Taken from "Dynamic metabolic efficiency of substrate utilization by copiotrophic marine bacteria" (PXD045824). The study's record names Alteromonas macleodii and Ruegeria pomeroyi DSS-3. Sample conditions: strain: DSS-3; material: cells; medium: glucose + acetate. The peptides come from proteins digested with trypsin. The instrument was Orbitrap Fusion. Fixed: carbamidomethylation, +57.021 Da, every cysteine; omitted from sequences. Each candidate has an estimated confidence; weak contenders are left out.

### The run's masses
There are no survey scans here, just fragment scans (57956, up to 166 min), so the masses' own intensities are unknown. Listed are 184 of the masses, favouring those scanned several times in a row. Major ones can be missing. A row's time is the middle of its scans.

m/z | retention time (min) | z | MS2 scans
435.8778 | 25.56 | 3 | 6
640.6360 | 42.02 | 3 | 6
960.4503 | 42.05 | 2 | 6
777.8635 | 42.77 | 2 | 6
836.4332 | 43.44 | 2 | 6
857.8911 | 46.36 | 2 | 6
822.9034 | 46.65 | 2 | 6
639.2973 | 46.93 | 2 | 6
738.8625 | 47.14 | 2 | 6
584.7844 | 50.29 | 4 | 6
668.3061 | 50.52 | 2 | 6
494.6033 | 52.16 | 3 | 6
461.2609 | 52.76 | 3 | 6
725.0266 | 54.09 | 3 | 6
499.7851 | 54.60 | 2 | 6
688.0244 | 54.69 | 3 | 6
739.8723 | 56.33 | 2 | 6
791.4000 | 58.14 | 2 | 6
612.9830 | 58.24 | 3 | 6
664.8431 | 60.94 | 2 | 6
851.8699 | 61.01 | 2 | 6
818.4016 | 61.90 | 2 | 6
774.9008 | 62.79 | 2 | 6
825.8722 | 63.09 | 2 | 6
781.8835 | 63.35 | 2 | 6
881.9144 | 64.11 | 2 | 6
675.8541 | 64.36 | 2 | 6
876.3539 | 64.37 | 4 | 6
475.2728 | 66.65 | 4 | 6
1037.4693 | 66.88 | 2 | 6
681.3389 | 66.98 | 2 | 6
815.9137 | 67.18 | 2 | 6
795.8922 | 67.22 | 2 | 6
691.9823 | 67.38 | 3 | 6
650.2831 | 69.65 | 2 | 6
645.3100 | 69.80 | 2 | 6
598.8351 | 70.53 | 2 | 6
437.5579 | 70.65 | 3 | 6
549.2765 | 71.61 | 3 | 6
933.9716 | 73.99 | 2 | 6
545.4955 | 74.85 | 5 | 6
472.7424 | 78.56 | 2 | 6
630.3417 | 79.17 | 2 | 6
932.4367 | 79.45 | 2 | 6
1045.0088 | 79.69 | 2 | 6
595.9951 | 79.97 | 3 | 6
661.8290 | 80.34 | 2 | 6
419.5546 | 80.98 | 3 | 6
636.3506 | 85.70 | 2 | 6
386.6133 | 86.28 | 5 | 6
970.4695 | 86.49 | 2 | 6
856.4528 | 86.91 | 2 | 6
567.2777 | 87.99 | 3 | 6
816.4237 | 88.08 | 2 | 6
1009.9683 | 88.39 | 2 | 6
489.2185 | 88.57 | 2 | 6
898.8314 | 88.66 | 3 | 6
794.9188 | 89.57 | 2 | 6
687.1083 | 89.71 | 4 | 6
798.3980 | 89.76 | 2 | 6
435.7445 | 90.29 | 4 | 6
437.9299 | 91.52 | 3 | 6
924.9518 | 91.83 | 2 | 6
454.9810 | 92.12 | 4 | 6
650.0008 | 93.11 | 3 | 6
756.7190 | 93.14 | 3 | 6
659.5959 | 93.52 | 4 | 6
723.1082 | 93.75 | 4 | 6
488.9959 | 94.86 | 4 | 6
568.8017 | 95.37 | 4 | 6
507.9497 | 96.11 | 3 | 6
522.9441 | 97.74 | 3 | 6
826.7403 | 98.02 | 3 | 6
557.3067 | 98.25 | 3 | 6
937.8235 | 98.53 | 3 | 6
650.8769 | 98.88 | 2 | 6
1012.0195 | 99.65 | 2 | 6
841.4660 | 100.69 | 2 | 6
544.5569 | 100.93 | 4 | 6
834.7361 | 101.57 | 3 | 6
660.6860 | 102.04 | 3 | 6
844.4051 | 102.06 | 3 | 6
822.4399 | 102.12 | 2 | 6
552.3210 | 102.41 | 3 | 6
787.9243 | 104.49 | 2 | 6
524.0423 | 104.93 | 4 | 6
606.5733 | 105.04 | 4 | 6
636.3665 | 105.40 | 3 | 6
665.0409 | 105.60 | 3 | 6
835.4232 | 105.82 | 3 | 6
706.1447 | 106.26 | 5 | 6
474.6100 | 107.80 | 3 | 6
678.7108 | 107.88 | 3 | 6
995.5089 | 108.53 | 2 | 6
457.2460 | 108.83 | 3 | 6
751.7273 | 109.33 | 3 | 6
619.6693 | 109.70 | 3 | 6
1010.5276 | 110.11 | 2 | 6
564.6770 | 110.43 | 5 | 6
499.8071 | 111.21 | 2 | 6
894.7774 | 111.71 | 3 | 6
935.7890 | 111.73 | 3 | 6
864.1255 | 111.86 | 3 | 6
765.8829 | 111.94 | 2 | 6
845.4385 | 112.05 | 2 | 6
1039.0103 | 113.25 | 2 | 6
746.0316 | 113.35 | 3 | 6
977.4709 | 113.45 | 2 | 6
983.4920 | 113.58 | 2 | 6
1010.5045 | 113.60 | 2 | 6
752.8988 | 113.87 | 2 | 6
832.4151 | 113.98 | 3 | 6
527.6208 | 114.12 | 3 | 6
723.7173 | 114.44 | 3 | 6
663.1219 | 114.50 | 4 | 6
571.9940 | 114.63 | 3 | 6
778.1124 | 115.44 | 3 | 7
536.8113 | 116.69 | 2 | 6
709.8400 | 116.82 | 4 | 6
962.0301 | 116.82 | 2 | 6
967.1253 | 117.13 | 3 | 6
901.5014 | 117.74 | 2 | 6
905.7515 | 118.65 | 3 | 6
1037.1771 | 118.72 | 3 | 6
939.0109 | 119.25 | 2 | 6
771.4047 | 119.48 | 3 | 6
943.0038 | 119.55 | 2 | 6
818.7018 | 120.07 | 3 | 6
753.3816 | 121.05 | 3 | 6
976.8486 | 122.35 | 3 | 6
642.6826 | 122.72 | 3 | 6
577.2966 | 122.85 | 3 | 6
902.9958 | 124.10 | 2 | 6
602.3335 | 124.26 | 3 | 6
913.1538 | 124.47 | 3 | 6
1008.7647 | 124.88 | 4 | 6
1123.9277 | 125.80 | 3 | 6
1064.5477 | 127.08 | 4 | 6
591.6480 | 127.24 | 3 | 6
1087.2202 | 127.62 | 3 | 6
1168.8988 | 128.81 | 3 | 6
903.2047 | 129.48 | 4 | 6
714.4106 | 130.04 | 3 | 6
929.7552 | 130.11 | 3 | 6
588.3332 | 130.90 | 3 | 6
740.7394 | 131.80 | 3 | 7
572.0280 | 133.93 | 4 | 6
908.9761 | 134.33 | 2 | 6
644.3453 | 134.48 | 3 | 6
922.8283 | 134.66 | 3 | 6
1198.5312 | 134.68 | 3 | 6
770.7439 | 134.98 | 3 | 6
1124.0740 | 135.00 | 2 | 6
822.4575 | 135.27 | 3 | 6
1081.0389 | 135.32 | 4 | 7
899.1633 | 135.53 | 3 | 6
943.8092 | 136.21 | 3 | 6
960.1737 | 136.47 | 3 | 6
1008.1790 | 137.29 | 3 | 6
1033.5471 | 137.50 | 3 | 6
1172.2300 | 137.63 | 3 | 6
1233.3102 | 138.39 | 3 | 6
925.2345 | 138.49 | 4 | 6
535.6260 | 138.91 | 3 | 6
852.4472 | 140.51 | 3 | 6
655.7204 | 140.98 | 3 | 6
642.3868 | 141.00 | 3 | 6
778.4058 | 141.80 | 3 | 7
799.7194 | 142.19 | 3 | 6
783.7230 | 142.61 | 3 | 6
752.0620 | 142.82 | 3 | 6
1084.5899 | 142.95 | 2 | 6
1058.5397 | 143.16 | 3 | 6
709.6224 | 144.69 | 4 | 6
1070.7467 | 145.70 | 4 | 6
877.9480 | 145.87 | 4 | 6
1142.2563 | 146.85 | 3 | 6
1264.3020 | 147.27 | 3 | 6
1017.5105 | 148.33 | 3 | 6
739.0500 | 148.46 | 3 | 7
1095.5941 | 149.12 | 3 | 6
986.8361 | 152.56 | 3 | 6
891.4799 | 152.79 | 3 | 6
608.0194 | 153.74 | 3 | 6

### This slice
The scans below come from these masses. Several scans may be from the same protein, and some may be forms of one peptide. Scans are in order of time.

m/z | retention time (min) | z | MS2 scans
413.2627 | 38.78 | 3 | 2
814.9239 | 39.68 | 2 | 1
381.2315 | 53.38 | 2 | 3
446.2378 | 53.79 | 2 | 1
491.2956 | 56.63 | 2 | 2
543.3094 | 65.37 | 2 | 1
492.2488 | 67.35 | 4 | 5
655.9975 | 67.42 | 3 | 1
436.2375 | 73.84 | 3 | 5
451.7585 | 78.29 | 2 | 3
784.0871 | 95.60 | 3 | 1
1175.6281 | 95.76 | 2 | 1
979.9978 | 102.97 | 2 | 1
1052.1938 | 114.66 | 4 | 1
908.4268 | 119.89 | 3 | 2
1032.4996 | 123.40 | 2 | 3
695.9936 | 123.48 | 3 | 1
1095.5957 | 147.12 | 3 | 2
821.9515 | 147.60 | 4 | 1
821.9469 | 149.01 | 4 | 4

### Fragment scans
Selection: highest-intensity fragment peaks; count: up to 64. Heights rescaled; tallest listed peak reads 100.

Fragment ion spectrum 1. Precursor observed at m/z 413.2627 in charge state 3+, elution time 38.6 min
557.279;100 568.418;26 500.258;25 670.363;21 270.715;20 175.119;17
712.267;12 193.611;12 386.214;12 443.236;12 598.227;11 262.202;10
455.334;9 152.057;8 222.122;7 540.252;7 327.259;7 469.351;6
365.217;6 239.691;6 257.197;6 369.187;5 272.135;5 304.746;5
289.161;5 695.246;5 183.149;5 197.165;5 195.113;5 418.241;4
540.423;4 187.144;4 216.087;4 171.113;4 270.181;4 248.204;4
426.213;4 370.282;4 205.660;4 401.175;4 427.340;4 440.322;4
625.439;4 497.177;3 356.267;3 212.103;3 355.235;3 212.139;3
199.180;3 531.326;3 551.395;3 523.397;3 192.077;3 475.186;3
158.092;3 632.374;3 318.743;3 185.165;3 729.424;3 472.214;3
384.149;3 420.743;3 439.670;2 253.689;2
Suggested sequence: KKVVILGGGPNR
How sure: very strong
Matched peaks: 175.119 [y1+ +R] | 289.161 [y2+ +N] | 386.214 [y3+ +P] | 193.611 [y3++] | 443.236 [y4+ +G] | 222.122 [y4++] | 500.258 [y5+ +G] | 557.279 [y6+ +G] | 670.363 [y7+ +L] | 257.197 [b2+ +KK] | 356.267 [b3+ +V] | 455.334 [b4+ +V] | 568.418 [b5+ +I] | 158.092 [y1-NH3+] | 272.135 [y2-NH3+] | 369.187 [y3-NH3+] | 426.213 [y4-NH3+] | 540.252 [y6-NH3+] | 551.395 [b5-NH3+] | 427.340 [a4+] | 540.423 [a5+] | 171.113 [internal-LG] | 212.103 [internal-PN] | 440.322 [internal-KVVI]

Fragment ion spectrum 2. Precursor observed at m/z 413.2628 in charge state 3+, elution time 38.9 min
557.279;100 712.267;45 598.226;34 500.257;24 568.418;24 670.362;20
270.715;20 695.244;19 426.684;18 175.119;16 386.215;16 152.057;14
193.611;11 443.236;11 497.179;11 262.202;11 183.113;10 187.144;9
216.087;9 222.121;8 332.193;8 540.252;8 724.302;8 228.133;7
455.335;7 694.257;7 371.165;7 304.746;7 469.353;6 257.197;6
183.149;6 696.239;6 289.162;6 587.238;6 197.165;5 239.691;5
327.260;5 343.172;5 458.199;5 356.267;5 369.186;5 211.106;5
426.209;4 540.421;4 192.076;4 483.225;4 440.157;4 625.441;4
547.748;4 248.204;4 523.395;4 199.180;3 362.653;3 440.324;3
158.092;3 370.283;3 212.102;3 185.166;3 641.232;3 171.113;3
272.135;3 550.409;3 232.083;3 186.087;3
Same precursor as scan 1 and at about the same time. Recurring here: that scan's y2+, y3+, y3++, y4+, y4++, y5+, y6+ and y7+.
Suggested sequence: KKVVILGGGPNR
How sure: very strong
Matched peaks: 175.119 [y1+ +R] | 289.162 [y2+ +N] | 386.215 [y3+ +P] | 193.611 [y3++] | 443.236 [y4+ +G] | 222.121 [y4++] | 500.257 [y5+ +G] | 557.279 [y6+ +G] | 670.362 [y7+ +L] | 257.197 [b2+ +KK] | 356.267 [b3+ +V] | 455.335 [b4+ +V] | 568.418 [b5+ +I] | 158.092 [y1-NH3+] | 272.135 [y2-NH3+] | 369.186 [y3-NH3+] | 426.209 [y4-NH3+] | 540.252 [y6-NH3+] | 550.409 [b5-H2O+] | 540.421 [a5+] | 171.113 [internal-LG] | 212.102 [internal-PN] | 228.133 [internal-LGG] | 440.324 [internal-KVVI]

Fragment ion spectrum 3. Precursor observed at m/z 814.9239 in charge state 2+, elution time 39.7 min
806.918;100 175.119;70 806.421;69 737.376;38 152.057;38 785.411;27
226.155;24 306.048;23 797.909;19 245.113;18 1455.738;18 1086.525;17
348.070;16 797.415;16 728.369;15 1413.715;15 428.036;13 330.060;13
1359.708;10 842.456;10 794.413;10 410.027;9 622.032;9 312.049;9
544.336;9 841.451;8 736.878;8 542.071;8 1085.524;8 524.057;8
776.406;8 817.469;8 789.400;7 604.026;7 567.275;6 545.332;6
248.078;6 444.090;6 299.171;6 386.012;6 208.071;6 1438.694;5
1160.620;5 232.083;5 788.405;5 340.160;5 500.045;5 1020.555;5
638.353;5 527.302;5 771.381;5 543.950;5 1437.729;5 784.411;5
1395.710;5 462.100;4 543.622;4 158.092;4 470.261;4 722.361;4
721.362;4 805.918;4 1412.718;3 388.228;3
Suggested sequence: LGQLTGRDEDNVRR
How sure: strong
Matched peaks: 175.119 [y1+ +R] | 544.336 [y4+ +NVR] | 788.405 [y6+ +ED] | 299.171 [b3+ +LGQ] | 841.451 [b8+] | 1085.524 [b10+ +ED] | 158.092 [y1-NH3+] | 527.302 [y4-NH3+] | 771.381 [y6-NH3+] | 721.362 [y12-NH3++] | 805.918 [prec-H2O++] | 806.421 [prec-NH3++] | 806.918 [prec-NH3++ M+1]

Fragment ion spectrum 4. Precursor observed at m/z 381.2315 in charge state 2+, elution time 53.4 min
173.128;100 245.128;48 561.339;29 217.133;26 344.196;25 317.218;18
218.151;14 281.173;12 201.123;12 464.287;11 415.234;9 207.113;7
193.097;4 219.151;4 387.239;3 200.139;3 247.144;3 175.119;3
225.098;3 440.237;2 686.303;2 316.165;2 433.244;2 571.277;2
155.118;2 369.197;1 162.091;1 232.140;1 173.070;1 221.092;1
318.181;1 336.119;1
Suggested sequence: TVPFVAK
How sure: strong
Matched peaks: 218.151 [y2+ +AK] | 317.218 [y3+ +V] | 464.287 [y4+ +F] | 561.339 [y5+ +P] | 281.173 [y5++] | 201.123 [b2+ +TV] | 200.139 [y2-H2O+] | 173.128 [a2+] | 217.133 [internal-PF-CO] | 219.151 [internal-FV-CO] | 245.128 [internal-PF] | 247.144 [internal-FV] | 318.181 [internal-FVA] | 344.196 [internal-VPF] | 415.234 [internal-PFVA]

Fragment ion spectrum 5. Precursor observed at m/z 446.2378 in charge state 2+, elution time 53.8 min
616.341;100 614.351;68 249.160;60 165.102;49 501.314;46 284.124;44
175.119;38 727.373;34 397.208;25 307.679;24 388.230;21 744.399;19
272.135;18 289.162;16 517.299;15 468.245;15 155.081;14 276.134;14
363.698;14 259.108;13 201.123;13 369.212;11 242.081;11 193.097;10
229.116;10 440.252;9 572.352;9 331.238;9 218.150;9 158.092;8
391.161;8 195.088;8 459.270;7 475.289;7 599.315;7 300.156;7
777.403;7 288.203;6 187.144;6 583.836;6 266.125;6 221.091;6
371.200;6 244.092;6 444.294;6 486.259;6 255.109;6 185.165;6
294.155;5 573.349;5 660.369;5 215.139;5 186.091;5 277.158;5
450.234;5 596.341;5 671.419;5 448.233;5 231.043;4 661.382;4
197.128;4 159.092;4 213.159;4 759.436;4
Suggested sequence: FQDLVNR
How sure: very strong
Matched peaks: 175.119 [y1+ +R] | 289.162 [y2+ +N] | 388.230 [y3+ +V] | 501.314 [y4+ +L] | 616.341 [y5+ +D] | 744.399 [y6+ +Q] | 276.134 [b2+ +FQ] | 391.161 [b3+ +D] | 158.092 [y1-NH3+] | 272.135 [y2-NH3+] | 371.200 [y3-NH3+] | 599.315 [y5-NH3+] | 727.373 [y6-NH3+] | 363.698 [y6-H2O++] | 259.108 [b2-NH3+]

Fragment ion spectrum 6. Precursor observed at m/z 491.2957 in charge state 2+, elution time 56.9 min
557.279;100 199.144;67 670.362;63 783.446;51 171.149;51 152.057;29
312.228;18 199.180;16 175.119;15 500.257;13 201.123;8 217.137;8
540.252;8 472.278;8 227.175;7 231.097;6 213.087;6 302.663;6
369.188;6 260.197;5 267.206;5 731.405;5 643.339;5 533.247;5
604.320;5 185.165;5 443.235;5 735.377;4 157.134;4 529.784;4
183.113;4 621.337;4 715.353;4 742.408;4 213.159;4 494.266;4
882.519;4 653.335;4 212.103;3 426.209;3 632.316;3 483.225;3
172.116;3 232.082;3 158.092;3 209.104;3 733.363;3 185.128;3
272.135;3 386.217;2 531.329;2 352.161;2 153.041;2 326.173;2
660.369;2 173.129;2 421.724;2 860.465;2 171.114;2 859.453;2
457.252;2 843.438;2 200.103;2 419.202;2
Compared with scan 1, this peptide measures about 256.19 Da lighter. Recurring here: that scan's y1+, y3+, y4+, y5+, y6+ and y7+. Moved by the same mass: scan 1's b4+ to 199.144 (b2+ here), b5+ to 312.228 (b3+ here).
Suggested sequence: VVILGGGPNR
How sure: very strong
Matched peaks: 175.119 [y1+ +R] | 386.217 [y3+ +PN] | 443.235 [y4+ +G] | 500.257 [y5+ +G] | 557.279 [y6+ +G] | 670.362 [y7+ +L] | 783.446 [y8+ +I] | 882.519 [y9+ +V] | 199.144 [b2+ +VV] | 312.228 [b3+ +I] | 158.092 [y1-NH3+] | 272.135 [y2-NH3+] | 369.188 [y3-NH3+] | 426.209 [y4-NH3+] | 540.252 [y6-NH3+] | 653.335 [y7-NH3+] | 171.149 [a2+] | 171.114 [internal-LG] | 185.165 [internal-VI-CO] | 199.180 [internal-IL-CO] | 212.103 [internal-PN] | 213.159 [internal-VI] | 227.175 [internal-IL]

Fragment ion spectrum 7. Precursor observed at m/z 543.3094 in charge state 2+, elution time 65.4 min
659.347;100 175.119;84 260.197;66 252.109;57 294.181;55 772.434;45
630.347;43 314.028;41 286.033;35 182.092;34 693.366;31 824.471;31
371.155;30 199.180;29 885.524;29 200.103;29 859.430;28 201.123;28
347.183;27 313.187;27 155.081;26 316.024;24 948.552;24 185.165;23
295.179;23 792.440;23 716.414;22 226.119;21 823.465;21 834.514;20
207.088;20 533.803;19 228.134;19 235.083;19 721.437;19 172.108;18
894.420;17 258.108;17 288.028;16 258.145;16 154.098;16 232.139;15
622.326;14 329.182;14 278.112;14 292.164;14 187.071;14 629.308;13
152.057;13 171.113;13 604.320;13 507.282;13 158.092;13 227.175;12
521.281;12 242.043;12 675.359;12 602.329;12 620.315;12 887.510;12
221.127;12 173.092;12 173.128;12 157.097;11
Suggested sequence: HNLGVTAVFK
How sure: very strong
Matched peaks: 294.181 [y2+ +FK] | 721.437 [y7+] | 834.514 [y8+ +L] | 948.552 [y9+ +N] | 252.109 [b2+ +HN] | 521.281 [b5+ +LGV] | 622.326 [b6+ +T] | 693.366 [b7+ +A] | 347.183 [b7++] | 792.440 [b8+ +V] | 235.083 [b2-NH3+] | 604.320 [b6-H2O+] | 675.359 [b7-H2O+] | 258.145 [internal-GVT] | 329.182 [internal-GVTA]
Likely interfering peptide: QALIGAQLDR/2 at m/z 542.81, with 175.119 [y1+] | 200.103 [b2+] | 313.187 [b3+] | 602.329 [y5+] | 659.347 [y6+] | 772.434 [y7+]

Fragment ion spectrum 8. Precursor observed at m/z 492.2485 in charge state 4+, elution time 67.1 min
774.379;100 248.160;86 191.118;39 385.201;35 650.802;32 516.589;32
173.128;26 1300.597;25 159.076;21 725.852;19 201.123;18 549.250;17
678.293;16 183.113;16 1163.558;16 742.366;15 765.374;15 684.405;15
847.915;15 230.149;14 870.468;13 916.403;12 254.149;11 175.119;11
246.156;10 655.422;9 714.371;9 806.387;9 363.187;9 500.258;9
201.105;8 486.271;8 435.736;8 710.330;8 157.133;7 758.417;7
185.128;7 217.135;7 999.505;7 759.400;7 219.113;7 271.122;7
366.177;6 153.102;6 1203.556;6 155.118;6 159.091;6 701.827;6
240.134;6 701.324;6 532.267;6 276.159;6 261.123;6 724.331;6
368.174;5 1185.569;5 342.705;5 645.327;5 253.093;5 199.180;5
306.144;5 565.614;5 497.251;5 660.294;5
Suggested sequence: LSAFPMRPPYKEGEDTK
How sure: very strong
Matched peaks: 248.160 [y2+ +TK] | 363.187 [y3+ +D] | 549.250 [y5+ +GE] | 678.293 [y6+ +E] | 806.387 [y7+ +K] | 1163.558 [y10+ +PPY] | 725.852 [y12++ +MR] | 774.379 [y13++ +P] | 516.589 [y13+++] | 847.915 [y14++ +F] | 565.614 [y14+++] | 201.123 [b2+ +LS] | 230.149 [y2-H2O+] | 765.374 [y13-H2O++] | 183.113 [b2-H2O+] | 254.149 [b3-H2O+] | 173.128 [a2+] | 159.076 [internal-SA] | 191.118 [internal-AF-CO] | 219.113 [internal-AF] | 261.123 [internal-PY] | 306.144 [internal-SAF] | 385.201 [internal-PMR] | 486.271 [internal-PPYK] | 532.267 [internal-FPMR] | 742.366 [internal-PMRPPY]

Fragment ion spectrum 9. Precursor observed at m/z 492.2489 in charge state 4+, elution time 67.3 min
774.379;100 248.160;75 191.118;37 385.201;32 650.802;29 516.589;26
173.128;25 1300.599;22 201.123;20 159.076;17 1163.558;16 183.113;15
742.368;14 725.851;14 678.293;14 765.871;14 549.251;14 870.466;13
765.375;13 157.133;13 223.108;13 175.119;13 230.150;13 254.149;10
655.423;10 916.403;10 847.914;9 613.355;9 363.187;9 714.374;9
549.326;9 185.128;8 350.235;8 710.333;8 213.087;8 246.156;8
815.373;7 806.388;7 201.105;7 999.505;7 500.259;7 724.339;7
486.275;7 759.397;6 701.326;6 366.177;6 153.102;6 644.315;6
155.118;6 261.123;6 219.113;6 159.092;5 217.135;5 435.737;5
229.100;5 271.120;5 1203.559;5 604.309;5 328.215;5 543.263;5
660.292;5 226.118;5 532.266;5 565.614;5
Same precursor as scan 8 and at about the same time. Shared peaks include that scan's y6+, y7+, y10+, y12++, y13++, y13+++, y14++ and y14+++.
Suggested sequence: LSAFPMRPPYKEGEDTK
How sure: very strong
Matched peaks: 248.160 [y2+ +TK] | 363.187 [y3+ +D] | 549.251 [y5+ +GE] | 678.293 [y6+ +E] | 806.388 [y7+ +K] | 1163.558 [y10+ +PPY] | 725.851 [y12++ +MR] | 774.379 [y13++ +P] | 516.589 [y13+++] | 847.914 [y14++ +F] | 565.614 [y14+++] | 201.123 [b2+ +LS] | 230.150 [y2-H2O+] | 765.375 [y13-H2O++] | 765.871 [y13-NH3++] | 183.113 [b2-H2O+] | 254.149 [b3-H2O+] | 173.128 [a2+] | 159.076 [internal-SA] | 191.118 [internal-AF-CO] | 201.105 [internal-PM-CO] | 219.113 [internal-AF] | 229.100 [internal-PM] | 261.123 [internal-PY] | 385.201 [internal-PMR] | 486.275 [internal-PPYK] | 532.266 [internal-FPMR] | 742.368 [internal-PMRPPY]

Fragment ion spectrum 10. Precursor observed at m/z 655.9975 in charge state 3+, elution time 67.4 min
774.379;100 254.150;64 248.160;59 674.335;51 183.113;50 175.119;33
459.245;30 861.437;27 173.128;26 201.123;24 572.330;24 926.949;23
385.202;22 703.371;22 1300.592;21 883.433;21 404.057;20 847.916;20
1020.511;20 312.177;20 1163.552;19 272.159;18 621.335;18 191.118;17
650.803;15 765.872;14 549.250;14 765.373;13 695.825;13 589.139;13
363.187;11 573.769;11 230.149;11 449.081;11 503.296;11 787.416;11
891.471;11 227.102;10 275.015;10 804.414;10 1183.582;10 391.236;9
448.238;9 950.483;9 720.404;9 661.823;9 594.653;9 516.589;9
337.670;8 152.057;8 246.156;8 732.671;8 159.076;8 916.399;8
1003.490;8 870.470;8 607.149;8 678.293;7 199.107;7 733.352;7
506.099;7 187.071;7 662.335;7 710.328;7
The same neutral mass as scan 9, in a different charge state and at about the same time. Shared peaks include scan 9's b2+, y2+, y3+, y5+, y6+, y10+, y13++ and y14++.
Suggested sequence: LSAFPMRPPYKEGEDTK
How sure: very strong
Matched peaks: 248.160 [y2+ +TK] | 363.187 [y3+ +D] | 549.250 [y5+ +GE] | 678.293 [y6+ +E] | 1163.552 [y10+] | 774.379 [y13++ +PMR] | 847.916 [y14++ +F] | 883.433 [y15++ +A] | 926.949 [y16++ +S] | 201.123 [b2+ +LS] | 272.159 [b3+ +A] | 230.149 [y2-H2O+] | 573.769 [y10-NH3++] | 765.373 [y13-H2O++] | 765.872 [y13-NH3++] | 183.113 [b2-H2O+] | 254.150 [b3-H2O+] | 173.128 [a2+] | 159.076 [internal-SA] | 187.071 [internal-EG] | 385.202 [internal-PMR]

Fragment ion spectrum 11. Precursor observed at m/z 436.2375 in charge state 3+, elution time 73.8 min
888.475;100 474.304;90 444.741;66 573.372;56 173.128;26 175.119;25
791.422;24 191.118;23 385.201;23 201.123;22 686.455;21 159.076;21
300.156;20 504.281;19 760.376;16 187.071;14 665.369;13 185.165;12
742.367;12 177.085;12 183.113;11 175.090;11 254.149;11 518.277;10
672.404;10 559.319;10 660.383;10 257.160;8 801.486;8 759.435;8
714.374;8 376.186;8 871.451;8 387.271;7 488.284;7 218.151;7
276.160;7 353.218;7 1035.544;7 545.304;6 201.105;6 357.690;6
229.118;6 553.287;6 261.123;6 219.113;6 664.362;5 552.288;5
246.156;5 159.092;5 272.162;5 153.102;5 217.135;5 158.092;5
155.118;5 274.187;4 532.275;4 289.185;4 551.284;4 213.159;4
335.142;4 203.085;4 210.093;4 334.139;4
Against scan 8, this peptide measures about 659.27 Da lighter. Recurring here: that scan's b2+. Moved by the same mass, divided by the ion's charge: that scan's y10+ to 504.281 (y4+ here), y13++ to 444.741 (y7++ here), y14++ to 518.277 (y8++ here).
Suggested sequence: LSAFPMRPPYK
How sure: very strong
Matched peaks: 504.281 [y4+] | 660.383 [y5+ +R] | 791.422 [y6+ +M] | 888.475 [y7+ +P] | 444.741 [y7++] | 1035.544 [y8+ +F] | 518.277 [y8++] | 201.123 [b2+ +LS] | 272.162 [b3+ +A] | 871.451 [y7-NH3+] | 183.113 [b2-H2O+] | 254.149 [b3-H2O+] | 173.128 [a2+] | 385.201 [internal-PMR] | 742.367 [internal-PMRPPY]

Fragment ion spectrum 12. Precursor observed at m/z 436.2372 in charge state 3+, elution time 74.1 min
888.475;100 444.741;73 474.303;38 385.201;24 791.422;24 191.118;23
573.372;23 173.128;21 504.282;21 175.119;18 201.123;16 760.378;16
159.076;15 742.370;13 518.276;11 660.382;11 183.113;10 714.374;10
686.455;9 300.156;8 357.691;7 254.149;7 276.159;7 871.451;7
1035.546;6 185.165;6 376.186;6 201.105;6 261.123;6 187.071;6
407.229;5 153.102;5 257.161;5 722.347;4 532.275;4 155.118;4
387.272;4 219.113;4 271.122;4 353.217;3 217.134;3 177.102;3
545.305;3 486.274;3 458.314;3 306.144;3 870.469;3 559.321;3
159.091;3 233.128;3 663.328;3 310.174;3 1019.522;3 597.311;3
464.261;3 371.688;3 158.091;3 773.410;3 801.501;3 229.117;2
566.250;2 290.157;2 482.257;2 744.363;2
The same precursor as scan 11 and at about the same time. Shared peaks include that scan's b2+, y4+, y5+, y6+, y7+, y7++, y8+ and y8++.
Suggested sequence: LSAFPMRPPYK
How sure: very strong
Matched peaks: 310.174 [y2+ +YK] | 407.229 [y3+ +P] | 504.282 [y4+ +P] | 660.382 [y5+ +R] | 791.422 [y6+ +M] | 888.475 [y7+ +P] | 444.741 [y7++] | 1035.546 [y8+ +F] | 518.276 [y8++] | 597.311 [y10++ +SA] | 201.123 [b2+ +LS] | 486.274 [y4-H2O+] | 871.451 [y7-NH3+] | 183.113 [b2-H2O+] | 254.149 [b3-H2O+] | 173.128 [a2+] | 159.076 [internal-SA] | 191.118 [internal-AF-CO] | 219.113 [internal-AF] | 233.128 [internal-PY-CO] | 261.123 [internal-PY] | 306.144 [internal-SAF] | 385.201 [internal-PMR] | 482.257 [internal-PMRP] | 742.370 [internal-PMRPPY]

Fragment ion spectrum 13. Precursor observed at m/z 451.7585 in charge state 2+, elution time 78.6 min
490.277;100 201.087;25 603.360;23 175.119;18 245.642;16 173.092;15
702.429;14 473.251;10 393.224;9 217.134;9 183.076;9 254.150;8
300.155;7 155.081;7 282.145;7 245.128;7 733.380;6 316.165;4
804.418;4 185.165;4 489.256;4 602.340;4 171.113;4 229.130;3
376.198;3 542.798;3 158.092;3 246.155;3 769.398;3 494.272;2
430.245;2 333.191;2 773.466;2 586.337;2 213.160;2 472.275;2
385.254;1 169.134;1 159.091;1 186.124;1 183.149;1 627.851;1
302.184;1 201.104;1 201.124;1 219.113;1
Suggested sequence: EAVLPFAR
How sure: very strong
Matched peaks: 175.119 [y1+ +R] | 246.155 [y2+ +A] | 393.224 [y3+ +F] | 490.277 [y4+ +P] | 245.642 [y4++] | 603.360 [y5+ +L] | 302.184 [y5++] | 702.429 [y6+ +V] | 773.466 [y7+ +A] | 201.087 [b2+ +EA] | 300.155 [b3+ +V] | 158.092 [y1-NH3+] | 229.130 [y2-NH3+] | 376.198 [y3-NH3+] | 473.251 [y4-NH3+] | 586.337 [y5-NH3+] | 183.076 [b2-H2O+] | 282.145 [b3-H2O+] | 173.092 [a2+] | 171.113 [internal-AV] | 185.165 [internal-VL-CO] | 213.160 [internal-VL] | 217.134 [internal-PF-CO] | 219.113 [internal-FA] | 245.128 [internal-PF] | 316.165 [internal-PFA]

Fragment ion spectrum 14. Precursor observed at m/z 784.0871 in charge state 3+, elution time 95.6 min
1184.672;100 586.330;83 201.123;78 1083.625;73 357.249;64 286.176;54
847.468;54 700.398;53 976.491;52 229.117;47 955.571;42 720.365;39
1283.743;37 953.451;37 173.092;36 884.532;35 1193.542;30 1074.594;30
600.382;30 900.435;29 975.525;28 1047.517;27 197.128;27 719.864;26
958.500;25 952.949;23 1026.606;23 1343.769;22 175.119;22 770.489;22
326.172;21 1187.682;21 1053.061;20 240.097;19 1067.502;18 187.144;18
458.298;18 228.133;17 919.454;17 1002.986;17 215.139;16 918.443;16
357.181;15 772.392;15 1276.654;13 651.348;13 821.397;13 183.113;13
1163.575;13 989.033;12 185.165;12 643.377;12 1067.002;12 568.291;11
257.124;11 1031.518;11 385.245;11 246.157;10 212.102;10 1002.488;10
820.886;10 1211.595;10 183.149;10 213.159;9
Suggested sequence: VEQQNGTLHGVIVQFGGQTPLK
How sure: very strong
Matched peaks: 357.249 [y3+ +PLK] | 458.298 [y4+ +T] | 643.377 [y6+ +GQ] | 700.398 [y7+ +G] | 847.468 [y8+ +F] | 975.525 [y9+ +Q] | 1074.594 [y10+ +V] | 1187.682 [y11+ +I] | 1343.769 [y13+ +GV] | 229.117 [b2+ +VE] | 357.181 [b3+ +Q] | 1163.575 [b11+] | 1276.654 [b12+ +I] | 958.500 [y9-NH3+] | 989.033 [y19-NH3++] | 1053.061 [y20-NH3++] | 201.123 [a2+]
Likely interfering peptide: AHLETVSPDDGALAGFADPNLSR/3 at m/z 785.05, with 175.119 [y1+] | 586.330 [y5+] | 651.348 [b6+] | 772.392 [y7+] | 1047.517 [y10+] | 1193.542 [b12+]

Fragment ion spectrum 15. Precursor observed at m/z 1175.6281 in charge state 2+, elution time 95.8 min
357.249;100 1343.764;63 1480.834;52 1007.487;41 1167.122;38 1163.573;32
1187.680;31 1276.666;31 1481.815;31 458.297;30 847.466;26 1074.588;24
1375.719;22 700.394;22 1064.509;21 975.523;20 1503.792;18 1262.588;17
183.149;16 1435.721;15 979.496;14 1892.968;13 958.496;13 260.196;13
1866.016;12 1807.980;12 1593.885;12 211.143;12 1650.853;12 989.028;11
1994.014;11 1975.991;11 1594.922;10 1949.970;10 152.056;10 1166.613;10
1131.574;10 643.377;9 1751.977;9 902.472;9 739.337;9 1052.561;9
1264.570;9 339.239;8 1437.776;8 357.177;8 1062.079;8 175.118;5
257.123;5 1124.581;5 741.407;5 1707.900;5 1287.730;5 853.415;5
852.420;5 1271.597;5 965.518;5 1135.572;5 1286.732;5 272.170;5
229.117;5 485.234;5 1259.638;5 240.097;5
Same neutral mass as scan 14, in a different charge state and at about the same time. Shared peaks include scan 14's y4+, y6+, y7+, y8+, y9+, y10+, y11+ and y13+.
Suggested sequence: VEQQNGTLHGVIVQFGGQTPLK
How sure: very strong
Matched peaks: 260.196 [y2+ +LK] | 357.249 [y3+ +P] | 458.297 [y4+ +T] | 643.377 [y6+ +GQ] | 700.394 [y7+ +G] | 847.466 [y8+ +F] | 975.523 [y9+ +Q] | 1074.588 [y10+ +V] | 1187.680 [y11+ +I] | 1286.732 [y12+ +V] | 1343.764 [y13+ +G] | 1480.834 [y14+ +H] | 1593.885 [y15+ +L] | 1751.977 [y17+ +GT] | 1866.016 [y18+ +N] | 229.117 [b2+ +VE] | 357.177 [b3+ +Q] | 485.234 [b4+ +Q] | 1007.487 [b9+] | 1064.509 [b10+ +G] | 1163.573 [b11+ +V] | 1276.666 [b12+ +I] | 1375.719 [b13+ +V] | 1503.792 [b14+ +Q] | 1650.853 [b15+ +F] | 1707.900 [b16+ +G] | 1892.968 [b18+ +GQ] | 1994.014 [b19+ +T] | 339.239 [y3-H2O+] | 958.496 [y9-NH3+] | 989.028 [y19-NH3++] | 1052.561 [y20-H2O++] | 739.337 [b7-H2O+] | 852.420 [b8-H2O+] | 853.415 [b8-NH3+] | 1259.638 [b12-NH3+] | 1975.991 [b19-H2O+] | 979.496 [a9+] | 1166.613 [prec-H2O++] | 1167.122 [prec-NH3++] | 183.149 [internal-PL-CO] | 211.143 [internal-PL] | 257.123 [internal-QQ] | 1287.730 [y12+ M+1]

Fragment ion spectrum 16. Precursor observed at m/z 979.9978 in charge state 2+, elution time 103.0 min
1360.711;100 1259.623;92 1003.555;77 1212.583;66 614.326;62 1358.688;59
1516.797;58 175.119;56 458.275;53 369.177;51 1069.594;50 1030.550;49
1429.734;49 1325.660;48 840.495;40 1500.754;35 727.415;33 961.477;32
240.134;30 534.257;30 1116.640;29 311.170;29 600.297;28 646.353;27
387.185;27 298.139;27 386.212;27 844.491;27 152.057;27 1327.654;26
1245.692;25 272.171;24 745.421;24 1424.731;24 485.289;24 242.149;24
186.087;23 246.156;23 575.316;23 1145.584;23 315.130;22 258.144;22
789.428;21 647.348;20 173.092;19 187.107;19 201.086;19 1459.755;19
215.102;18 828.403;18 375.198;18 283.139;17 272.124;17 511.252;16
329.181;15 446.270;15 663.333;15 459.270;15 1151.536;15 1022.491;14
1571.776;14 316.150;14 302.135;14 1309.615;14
Suggested sequence: ANEQGVDEIYLIEVNPR
How sure: very strong
Matched peaks: 175.119 [y1+ +R] | 272.171 [y2+ +P] | 386.212 [y3+ +N] | 485.289 [y4+ +V] | 614.326 [y5+ +E] | 727.415 [y6+ +I] | 840.495 [y7+ +L] | 1003.555 [y8+ +Y] | 1116.640 [y9+ +I] | 1245.692 [y10+ +E] | 1360.711 [y11+ +D] | 1516.797 [y13+ +GV] | 186.087 [b2+ +AN] | 315.130 [b3+ +E] | 1327.654 [b12-H2O+] | 272.124 [internal-GVD] | 311.170 [internal-VNP]
Likely interfering peptide: GVTAEAAVNDGEVVASLAER/2 at m/z 979.49, with 258.144 [b3+] | 329.181 [b4+] | 375.198 [y3+] | 575.316 [y5+] | 600.297 [b7+] | 646.353 [y6+] | 745.421 [y7+] | 844.491 [y8+] | 1030.550 [y10+] | 1145.584 [y11+] | 1259.623 [y12+] | 1358.688 [y13+] | 1429.734 [y14+]

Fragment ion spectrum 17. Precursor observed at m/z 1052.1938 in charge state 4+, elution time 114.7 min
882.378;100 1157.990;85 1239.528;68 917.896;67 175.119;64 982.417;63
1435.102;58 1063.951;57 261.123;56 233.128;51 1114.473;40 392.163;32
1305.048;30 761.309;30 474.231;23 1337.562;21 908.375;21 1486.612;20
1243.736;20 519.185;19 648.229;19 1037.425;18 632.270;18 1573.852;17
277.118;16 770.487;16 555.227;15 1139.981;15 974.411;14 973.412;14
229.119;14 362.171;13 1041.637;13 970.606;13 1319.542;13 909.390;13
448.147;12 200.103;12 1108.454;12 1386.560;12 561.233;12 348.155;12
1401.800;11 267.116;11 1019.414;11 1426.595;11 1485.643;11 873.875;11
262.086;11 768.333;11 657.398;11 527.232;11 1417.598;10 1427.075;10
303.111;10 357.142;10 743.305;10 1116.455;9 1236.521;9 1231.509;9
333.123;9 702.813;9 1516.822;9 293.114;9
Suggested sequence: IDTCAAEFEAQTPYMYSTYEAPMMGEVECEARPSDR
How sure: very strong
Matched peaks: 175.119 [y1+ +R] | 474.231 [y4+ +PSD] | 702.813 [y12++] | 768.333 [y13++ +M] | 882.378 [y15++ +PM] | 917.896 [y16++ +A] | 982.417 [y17++ +E] | 1063.951 [y18++ +Y] | 1114.473 [y19++ +T] | 1157.990 [y20++ +S] | 1239.528 [y21++ +Y] | 1305.048 [y22++ +M] | 1386.560 [y23++ +Y] | 1435.102 [y24++ +P] | 229.119 [b2+ +ID] | 561.233 [b5+ +TCA] | 632.270 [b6+ +A] | 761.309 [b7+ +E] | 908.375 [b8+ +F] | 1037.425 [b9+ +E] | 1108.454 [b10+ +A] | 1236.521 [b11+ +Q] | 1337.562 [b12+ +T] | 973.412 [y8-NH3+] | 873.875 [y15-NH3++] | 909.390 [y16-NH3++] | 1426.595 [y24-NH3++] | 1019.414 [b9-H2O+] | 1319.542 [b12-H2O+] | 1417.598 [b13-NH3+] | 200.103 [internal-AQ] | 233.128 [internal-PY-CO] | 261.123 [internal-PY] | 262.086 [internal-TC] | 277.118 [internal-EF] | 293.114 [internal-YE] | 303.111 [internal-CAA] | 333.123 [internal-TCA] | 348.155 [internal-AEF] | 362.171 [internal-TPY] | 392.163 [internal-PYM] | 448.147 [internal-DTCA] | 555.227 [internal-PYMY] | 743.305 [internal-PYMYST] | 974.411 [y8-NH3+ M+1]

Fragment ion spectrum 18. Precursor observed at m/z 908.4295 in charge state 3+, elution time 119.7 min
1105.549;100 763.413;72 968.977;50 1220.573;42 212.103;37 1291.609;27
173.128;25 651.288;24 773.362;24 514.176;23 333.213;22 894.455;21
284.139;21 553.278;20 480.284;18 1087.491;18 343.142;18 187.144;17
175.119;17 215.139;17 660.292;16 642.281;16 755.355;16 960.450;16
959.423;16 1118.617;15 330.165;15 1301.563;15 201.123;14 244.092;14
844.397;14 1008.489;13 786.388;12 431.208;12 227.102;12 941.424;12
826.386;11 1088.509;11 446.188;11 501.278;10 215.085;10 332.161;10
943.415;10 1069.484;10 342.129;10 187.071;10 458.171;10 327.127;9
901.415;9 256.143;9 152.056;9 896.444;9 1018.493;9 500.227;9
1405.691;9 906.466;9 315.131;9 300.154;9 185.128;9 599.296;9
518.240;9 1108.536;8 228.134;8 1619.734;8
Suggested sequence: EGEDTKIADQMTLADPNMPWFSVK
How sure: very strong
Matched peaks: 333.213 [y3+ +SVK] | 480.284 [y4+ +F] | 763.413 [y6+ +PW] | 894.455 [y7+ +M] | 1008.489 [y8+ +N] | 1105.549 [y9+ +P] | 553.278 [y9++] | 1220.573 [y10+ +D] | 1291.609 [y11+ +A] | 187.071 [b2+ +EG] | 660.292 [b6+] | 773.362 [b7+ +I] | 844.397 [b8+ +A] | 959.423 [b9+ +D] | 1087.491 [b10+ +Q] | 1088.509 [y9-NH3+] | 1619.734 [y14-NH3+] | 514.176 [b5-H2O+] | 642.281 [b6-H2O+] | 755.355 [b7-H2O+] | 826.386 [b8-H2O+] | 941.424 [b9-H2O+] | 1069.484 [b10-H2O+] | 1301.563 [b12-H2O+] | 651.288 [b12-H2O++] | 185.128 [internal-IA] | 187.144 [internal-TL-CO] | 212.103 [internal-PN] | 215.139 [internal-TL] | 244.092 [internal-DQ] | 256.143 [internal-PW-CO] | 284.139 [internal-PW] | 300.154 [internal-IAD] | 315.131 [internal-ADQ] | 327.127 [internal-DPN] | 343.142 [internal-PNM] | 431.208 [internal-PWF] | 458.171 [internal-DPNM] | 518.240 [internal-PWFS]

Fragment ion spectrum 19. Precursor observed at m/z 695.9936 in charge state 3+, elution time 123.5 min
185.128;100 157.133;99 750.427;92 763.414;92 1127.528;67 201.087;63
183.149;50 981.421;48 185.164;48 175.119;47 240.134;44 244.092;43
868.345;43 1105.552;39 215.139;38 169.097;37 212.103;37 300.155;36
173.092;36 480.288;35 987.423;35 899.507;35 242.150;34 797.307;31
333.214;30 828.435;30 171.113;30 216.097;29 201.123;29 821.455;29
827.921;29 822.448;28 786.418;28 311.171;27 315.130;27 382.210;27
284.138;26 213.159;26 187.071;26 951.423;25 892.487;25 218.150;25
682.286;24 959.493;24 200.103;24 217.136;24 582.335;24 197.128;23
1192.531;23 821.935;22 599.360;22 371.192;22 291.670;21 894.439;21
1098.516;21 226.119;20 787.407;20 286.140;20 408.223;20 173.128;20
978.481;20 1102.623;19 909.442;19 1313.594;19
Suggested sequence: IADQMTLADPNMPWFSVK + a sodium ion in place of a proton (+21.982 Da) (site open)
How sure: weak
Matched peaks: 333.214 [y3+ +SVK] | 480.288 [y4+ +F] | 763.414 [y6+ +PW] | 382.210 [y6++] | 1105.552 [y9+ +PNM] | 1313.594 [y11+ +AD(na)] | 951.423 [y16++] | 185.128 [b2+ +IA] | 300.155 [b3+ +D] | 981.421 [b9+] | 1192.531 [b11+ +PN] | 157.133 [a2+] | 315.130 [internal-ADQ]

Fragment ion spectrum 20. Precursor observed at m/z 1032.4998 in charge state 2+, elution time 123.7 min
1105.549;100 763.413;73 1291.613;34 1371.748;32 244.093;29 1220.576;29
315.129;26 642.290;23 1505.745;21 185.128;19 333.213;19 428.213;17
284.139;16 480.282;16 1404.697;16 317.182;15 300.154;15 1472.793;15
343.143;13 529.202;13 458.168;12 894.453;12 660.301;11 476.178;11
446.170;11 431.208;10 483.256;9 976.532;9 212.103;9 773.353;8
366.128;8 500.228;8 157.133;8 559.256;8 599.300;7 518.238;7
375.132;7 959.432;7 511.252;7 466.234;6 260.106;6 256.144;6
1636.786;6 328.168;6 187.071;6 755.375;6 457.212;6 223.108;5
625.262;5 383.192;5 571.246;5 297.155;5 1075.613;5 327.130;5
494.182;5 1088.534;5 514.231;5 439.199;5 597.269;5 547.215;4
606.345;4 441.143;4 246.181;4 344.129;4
Against scan 18, this peptide measures about 659.28 Da lighter. Recurring here: that scan's y3+, y4+, y6+, y7+, y9+, y10+ and y11+. Shifted by that mass: scan 18's b10+ to 428.213 (b4+ here).
Suggested sequence: IADQMTLADPNMPWFSVK
How sure: very strong
Matched peaks: 246.181 [y2+ +VK] | 333.213 [y3+ +S] | 480.282 [y4+ +F] | 763.413 [y6+ +PW] | 894.453 [y7+ +M] | 1105.549 [y9+ +PN] | 1220.576 [y10+ +D] | 1291.613 [y11+ +A] | 1404.697 [y12+ +L] | 1505.745 [y13+ +T] | 1636.786 [y14+ +M] | 185.128 [b2+ +IA] | 300.154 [b3+ +D] | 428.213 [b4+ +Q] | 559.256 [b5+ +M] | 660.301 [b6+ +T] | 642.290 [b6-H2O+] | 755.375 [b7-H2O+] | 157.133 [a2+] | 187.071 [internal-AD] | 212.103 [internal-PN] | 244.093 [internal-DQ] | 256.144 [internal-PW-CO] | 260.106 [internal-QM] | 284.139 [internal-PW] | 315.129 [internal-ADQ] | 327.130 [internal-DPN] | 343.143 [internal-PNM] | 375.132 [internal-DQM] | 431.208 [internal-PWF] | 446.170 [internal-ADQM] | 458.168 [internal-DPNM] | 476.178 [internal-DQMT] | 518.238 [internal-PWFS]
Likely interfering peptide: SYDAGVTPAQVAADISTSLAK/2 at m/z 1033.03, with 366.128 [b3+] | 606.345 [y6+] | 976.532 [y10+] | 1371.748 [y14+] | 1472.793 [y15+]

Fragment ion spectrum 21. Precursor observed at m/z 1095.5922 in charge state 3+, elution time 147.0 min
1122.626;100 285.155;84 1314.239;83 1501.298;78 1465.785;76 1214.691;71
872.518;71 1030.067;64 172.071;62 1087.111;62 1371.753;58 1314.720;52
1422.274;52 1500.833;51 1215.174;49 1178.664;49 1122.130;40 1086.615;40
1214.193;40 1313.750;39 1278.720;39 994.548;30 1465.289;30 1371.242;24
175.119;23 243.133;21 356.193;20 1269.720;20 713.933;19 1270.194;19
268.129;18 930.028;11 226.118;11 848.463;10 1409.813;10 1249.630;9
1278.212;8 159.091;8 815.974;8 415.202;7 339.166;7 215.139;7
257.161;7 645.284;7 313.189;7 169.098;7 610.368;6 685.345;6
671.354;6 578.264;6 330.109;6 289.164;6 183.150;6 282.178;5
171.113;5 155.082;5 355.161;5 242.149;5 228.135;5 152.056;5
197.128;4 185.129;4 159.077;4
Suggested sequence: NGIASTDAQALAIAEDIGFPLVIRPSYVLGGR
How sure: very strong
Matched peaks: 175.119 [y1+ +R] | 289.164 [y3+ +GG] | 848.463 [y8+] | 713.933 [y13++] | 815.974 [y15++ +GF] | 872.518 [y16++ +I] | 930.028 [y17++ +D] | 994.548 [y18++ +E] | 1030.067 [y19++ +A] | 1086.615 [y20++ +I] | 1122.130 [y21++ +A] | 1178.664 [y22++ +L] | 1214.193 [y23++ +A] | 1278.212 [y24++ +Q] | 1313.750 [y25++ +A] | 1371.242 [y26++ +D] | 1465.289 [y28++ +ST] | 1500.833 [y29++ +A] | 172.071 [b2+ +NG] | 285.155 [b3+ +I] | 356.193 [b4+ +A] | 1409.813 [y13-NH3+] | 1269.720 [y24-NH3++] | 268.129 [b3-NH3+] | 339.166 [b4-NH3+] | 257.161 [a3+] | 159.077 [internal-AS] | 171.113 [internal-GI] | 185.129 [internal-IA] | 228.135 [internal-LGG] | 242.149 [internal-GIA] | 313.189 [internal-QAL] | 1087.111 [y20++ M+1] | 1122.626 [y21++ M+1] | 1214.691 [y23++ M+1] | 1371.753 [y26++ M+1] | 1465.785 [y28++ M+1]

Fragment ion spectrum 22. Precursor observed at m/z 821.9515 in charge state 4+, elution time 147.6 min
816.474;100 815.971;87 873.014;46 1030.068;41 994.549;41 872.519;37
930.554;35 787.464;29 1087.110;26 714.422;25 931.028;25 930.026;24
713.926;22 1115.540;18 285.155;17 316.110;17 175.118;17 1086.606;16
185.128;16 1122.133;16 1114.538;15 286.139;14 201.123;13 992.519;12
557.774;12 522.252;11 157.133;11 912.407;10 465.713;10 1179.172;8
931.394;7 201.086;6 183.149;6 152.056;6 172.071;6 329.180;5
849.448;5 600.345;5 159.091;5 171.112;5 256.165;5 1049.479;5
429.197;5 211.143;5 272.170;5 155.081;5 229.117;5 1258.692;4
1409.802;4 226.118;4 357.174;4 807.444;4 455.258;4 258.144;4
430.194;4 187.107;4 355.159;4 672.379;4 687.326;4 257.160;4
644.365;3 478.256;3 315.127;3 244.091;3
The same neutral mass as scan 21, at another charge. Recurring here: that scan's y13++, y15++, y16++, y17++, y18++, y19++, y20++ and y21++.
Suggested sequence: NGIASTDAQALAIAEDIGFPLVIRPSYVLGGR
How sure: strong
Matched peaks: 175.118 [y1+ +R] | 713.926 [y13++] | 787.464 [y14++ +F] | 815.971 [y15++ +G] | 872.519 [y16++ +I] | 930.026 [y17++ +D] | 994.549 [y18++ +E] | 1030.068 [y19++ +A] | 1086.606 [y20++ +I] | 1122.133 [y21++ +A] | 172.071 [b2+ +NG] | 285.155 [b3+ +I] | 600.345 [y11-NH3++] | 912.407 [b10-NH3+] | 257.160 [a3+] | 157.133 [internal-IA-CO] | 171.112 [internal-GI] | 183.149 [internal-PL-CO] | 185.128 [internal-IA] | 201.086 [internal-AE] | 201.123 [internal-DI-CO] | 211.143 [internal-PL] | 229.117 [internal-DI] | 256.165 [internal-ALA] | 286.139 [internal-DIG] | 315.127 [internal-DAQ] | 316.110 [internal-AED] | 329.180 [internal-GIAS] | 429.197 [internal-IAED] | 714.422 [y13++ M+1] | 816.474 [y15++ M+1] | 873.014 [y16++ M+1] | 1087.110 [y20++ M+1]

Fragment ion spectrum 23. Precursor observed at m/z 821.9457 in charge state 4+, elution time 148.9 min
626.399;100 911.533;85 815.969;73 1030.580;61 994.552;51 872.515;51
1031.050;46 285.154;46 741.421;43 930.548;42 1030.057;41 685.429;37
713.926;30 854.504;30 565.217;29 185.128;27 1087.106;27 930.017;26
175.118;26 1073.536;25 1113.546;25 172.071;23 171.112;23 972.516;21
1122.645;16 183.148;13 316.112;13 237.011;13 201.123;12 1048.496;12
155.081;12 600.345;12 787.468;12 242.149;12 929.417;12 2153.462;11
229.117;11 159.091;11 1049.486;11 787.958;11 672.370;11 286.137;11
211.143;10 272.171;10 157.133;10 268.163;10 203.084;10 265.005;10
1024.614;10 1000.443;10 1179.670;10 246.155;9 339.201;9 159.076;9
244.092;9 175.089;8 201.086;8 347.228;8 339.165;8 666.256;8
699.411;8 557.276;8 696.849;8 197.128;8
The same neutral mass as scan 21, at another charge, but 2 min later. The peaks in common include scan 21's b3+, y1+, y13++, y15++, y16++, y17++, y18++ and y19++.
Suggested sequence: NGIASTDAQALAIAEDIGFPLVIRPSYVLGGR
How sure: strong
Matched peaks: 175.118 [y1+ +R] | 713.926 [y13++] | 787.468 [y14++ +F] | 815.969 [y15++ +G] | 872.515 [y16++ +I] | 930.017 [y17++ +D] | 994.552 [y18++ +E] | 1030.057 [y19++ +A] | 172.071 [b2+ +NG] | 285.154 [b3+ +I] | 929.417 [b10+] | 1113.546 [b12+ +LA] | 600.345 [y11-NH3++] | 339.165 [b4-NH3+] | 242.149 [internal-GIA] | 286.137 [internal-DIG] | 316.112 [internal-AED]

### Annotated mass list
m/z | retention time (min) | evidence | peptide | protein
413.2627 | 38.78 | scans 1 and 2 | KKVVILGGGPNR | carB
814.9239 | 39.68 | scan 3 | LGQLTGRDEDNVRR | carB
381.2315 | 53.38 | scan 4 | TVPFVAK | carB
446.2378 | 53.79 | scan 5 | FQDLVNR | carB
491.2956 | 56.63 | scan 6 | VVILGGGPNR | carB
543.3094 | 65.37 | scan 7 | HNLGVTAVFK | carB
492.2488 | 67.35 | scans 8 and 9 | LSAFPMRPPYKEGEDTK | carB
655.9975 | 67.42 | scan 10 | LSAFPMRPPYKEGEDTK | carB
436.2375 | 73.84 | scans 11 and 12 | LSAFPMRPPYK | carB
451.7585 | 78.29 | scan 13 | EAVLPFAR | carB
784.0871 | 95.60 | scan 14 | VEQQNGTLHGVIVQFGGQTPLK | carB
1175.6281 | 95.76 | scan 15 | VEQQNGTLHGVIVQFGGQTPLK | carB
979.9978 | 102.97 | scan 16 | ANEQGVDEIYLIEVNPR | carB
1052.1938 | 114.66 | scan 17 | IDTCAAEFEAQTPYMYSTYEAPMMGEVECEARPSDR | carB
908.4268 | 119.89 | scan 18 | EGEDTKIADQMTLADPNMPWFSVK | carB
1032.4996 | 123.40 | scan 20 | IADQMTLADPNMPWFSVK | carB
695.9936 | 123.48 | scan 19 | IADQMTLADPNMPWFSVK and a sodium ion in place of a proton (+21.982 Da), position not fixed by the fragments (only a guess) | carB, if the peptide is right
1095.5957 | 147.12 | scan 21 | NGIASTDAQALAIAEDIGFPLVIRPSYVLGGR | carB
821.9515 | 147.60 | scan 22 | NGIASTDAQALAIAEDIGFPLVIRPSYVLGGR | carB
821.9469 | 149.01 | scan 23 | NGIASTDAQALAIAEDIGFPLVIRPSYVLGGR | carB

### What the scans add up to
- Scans 1, 2, 3, 4, 5, 6, 7, 8, 9, 10, 11, 12, 13, 14, 15, 16, 17, 18, 20, 21, 22 and 23: 15 peptides of Carbamoyl phosphate synthase large chain (carB, Q5LUX9). These scans cover residues 523-536, 539-548, 550-597, 658-679, 708-714, 722-753, 864-880, 884-890 and 909-951 of its 1122 residues. Scan 19 may belong here too.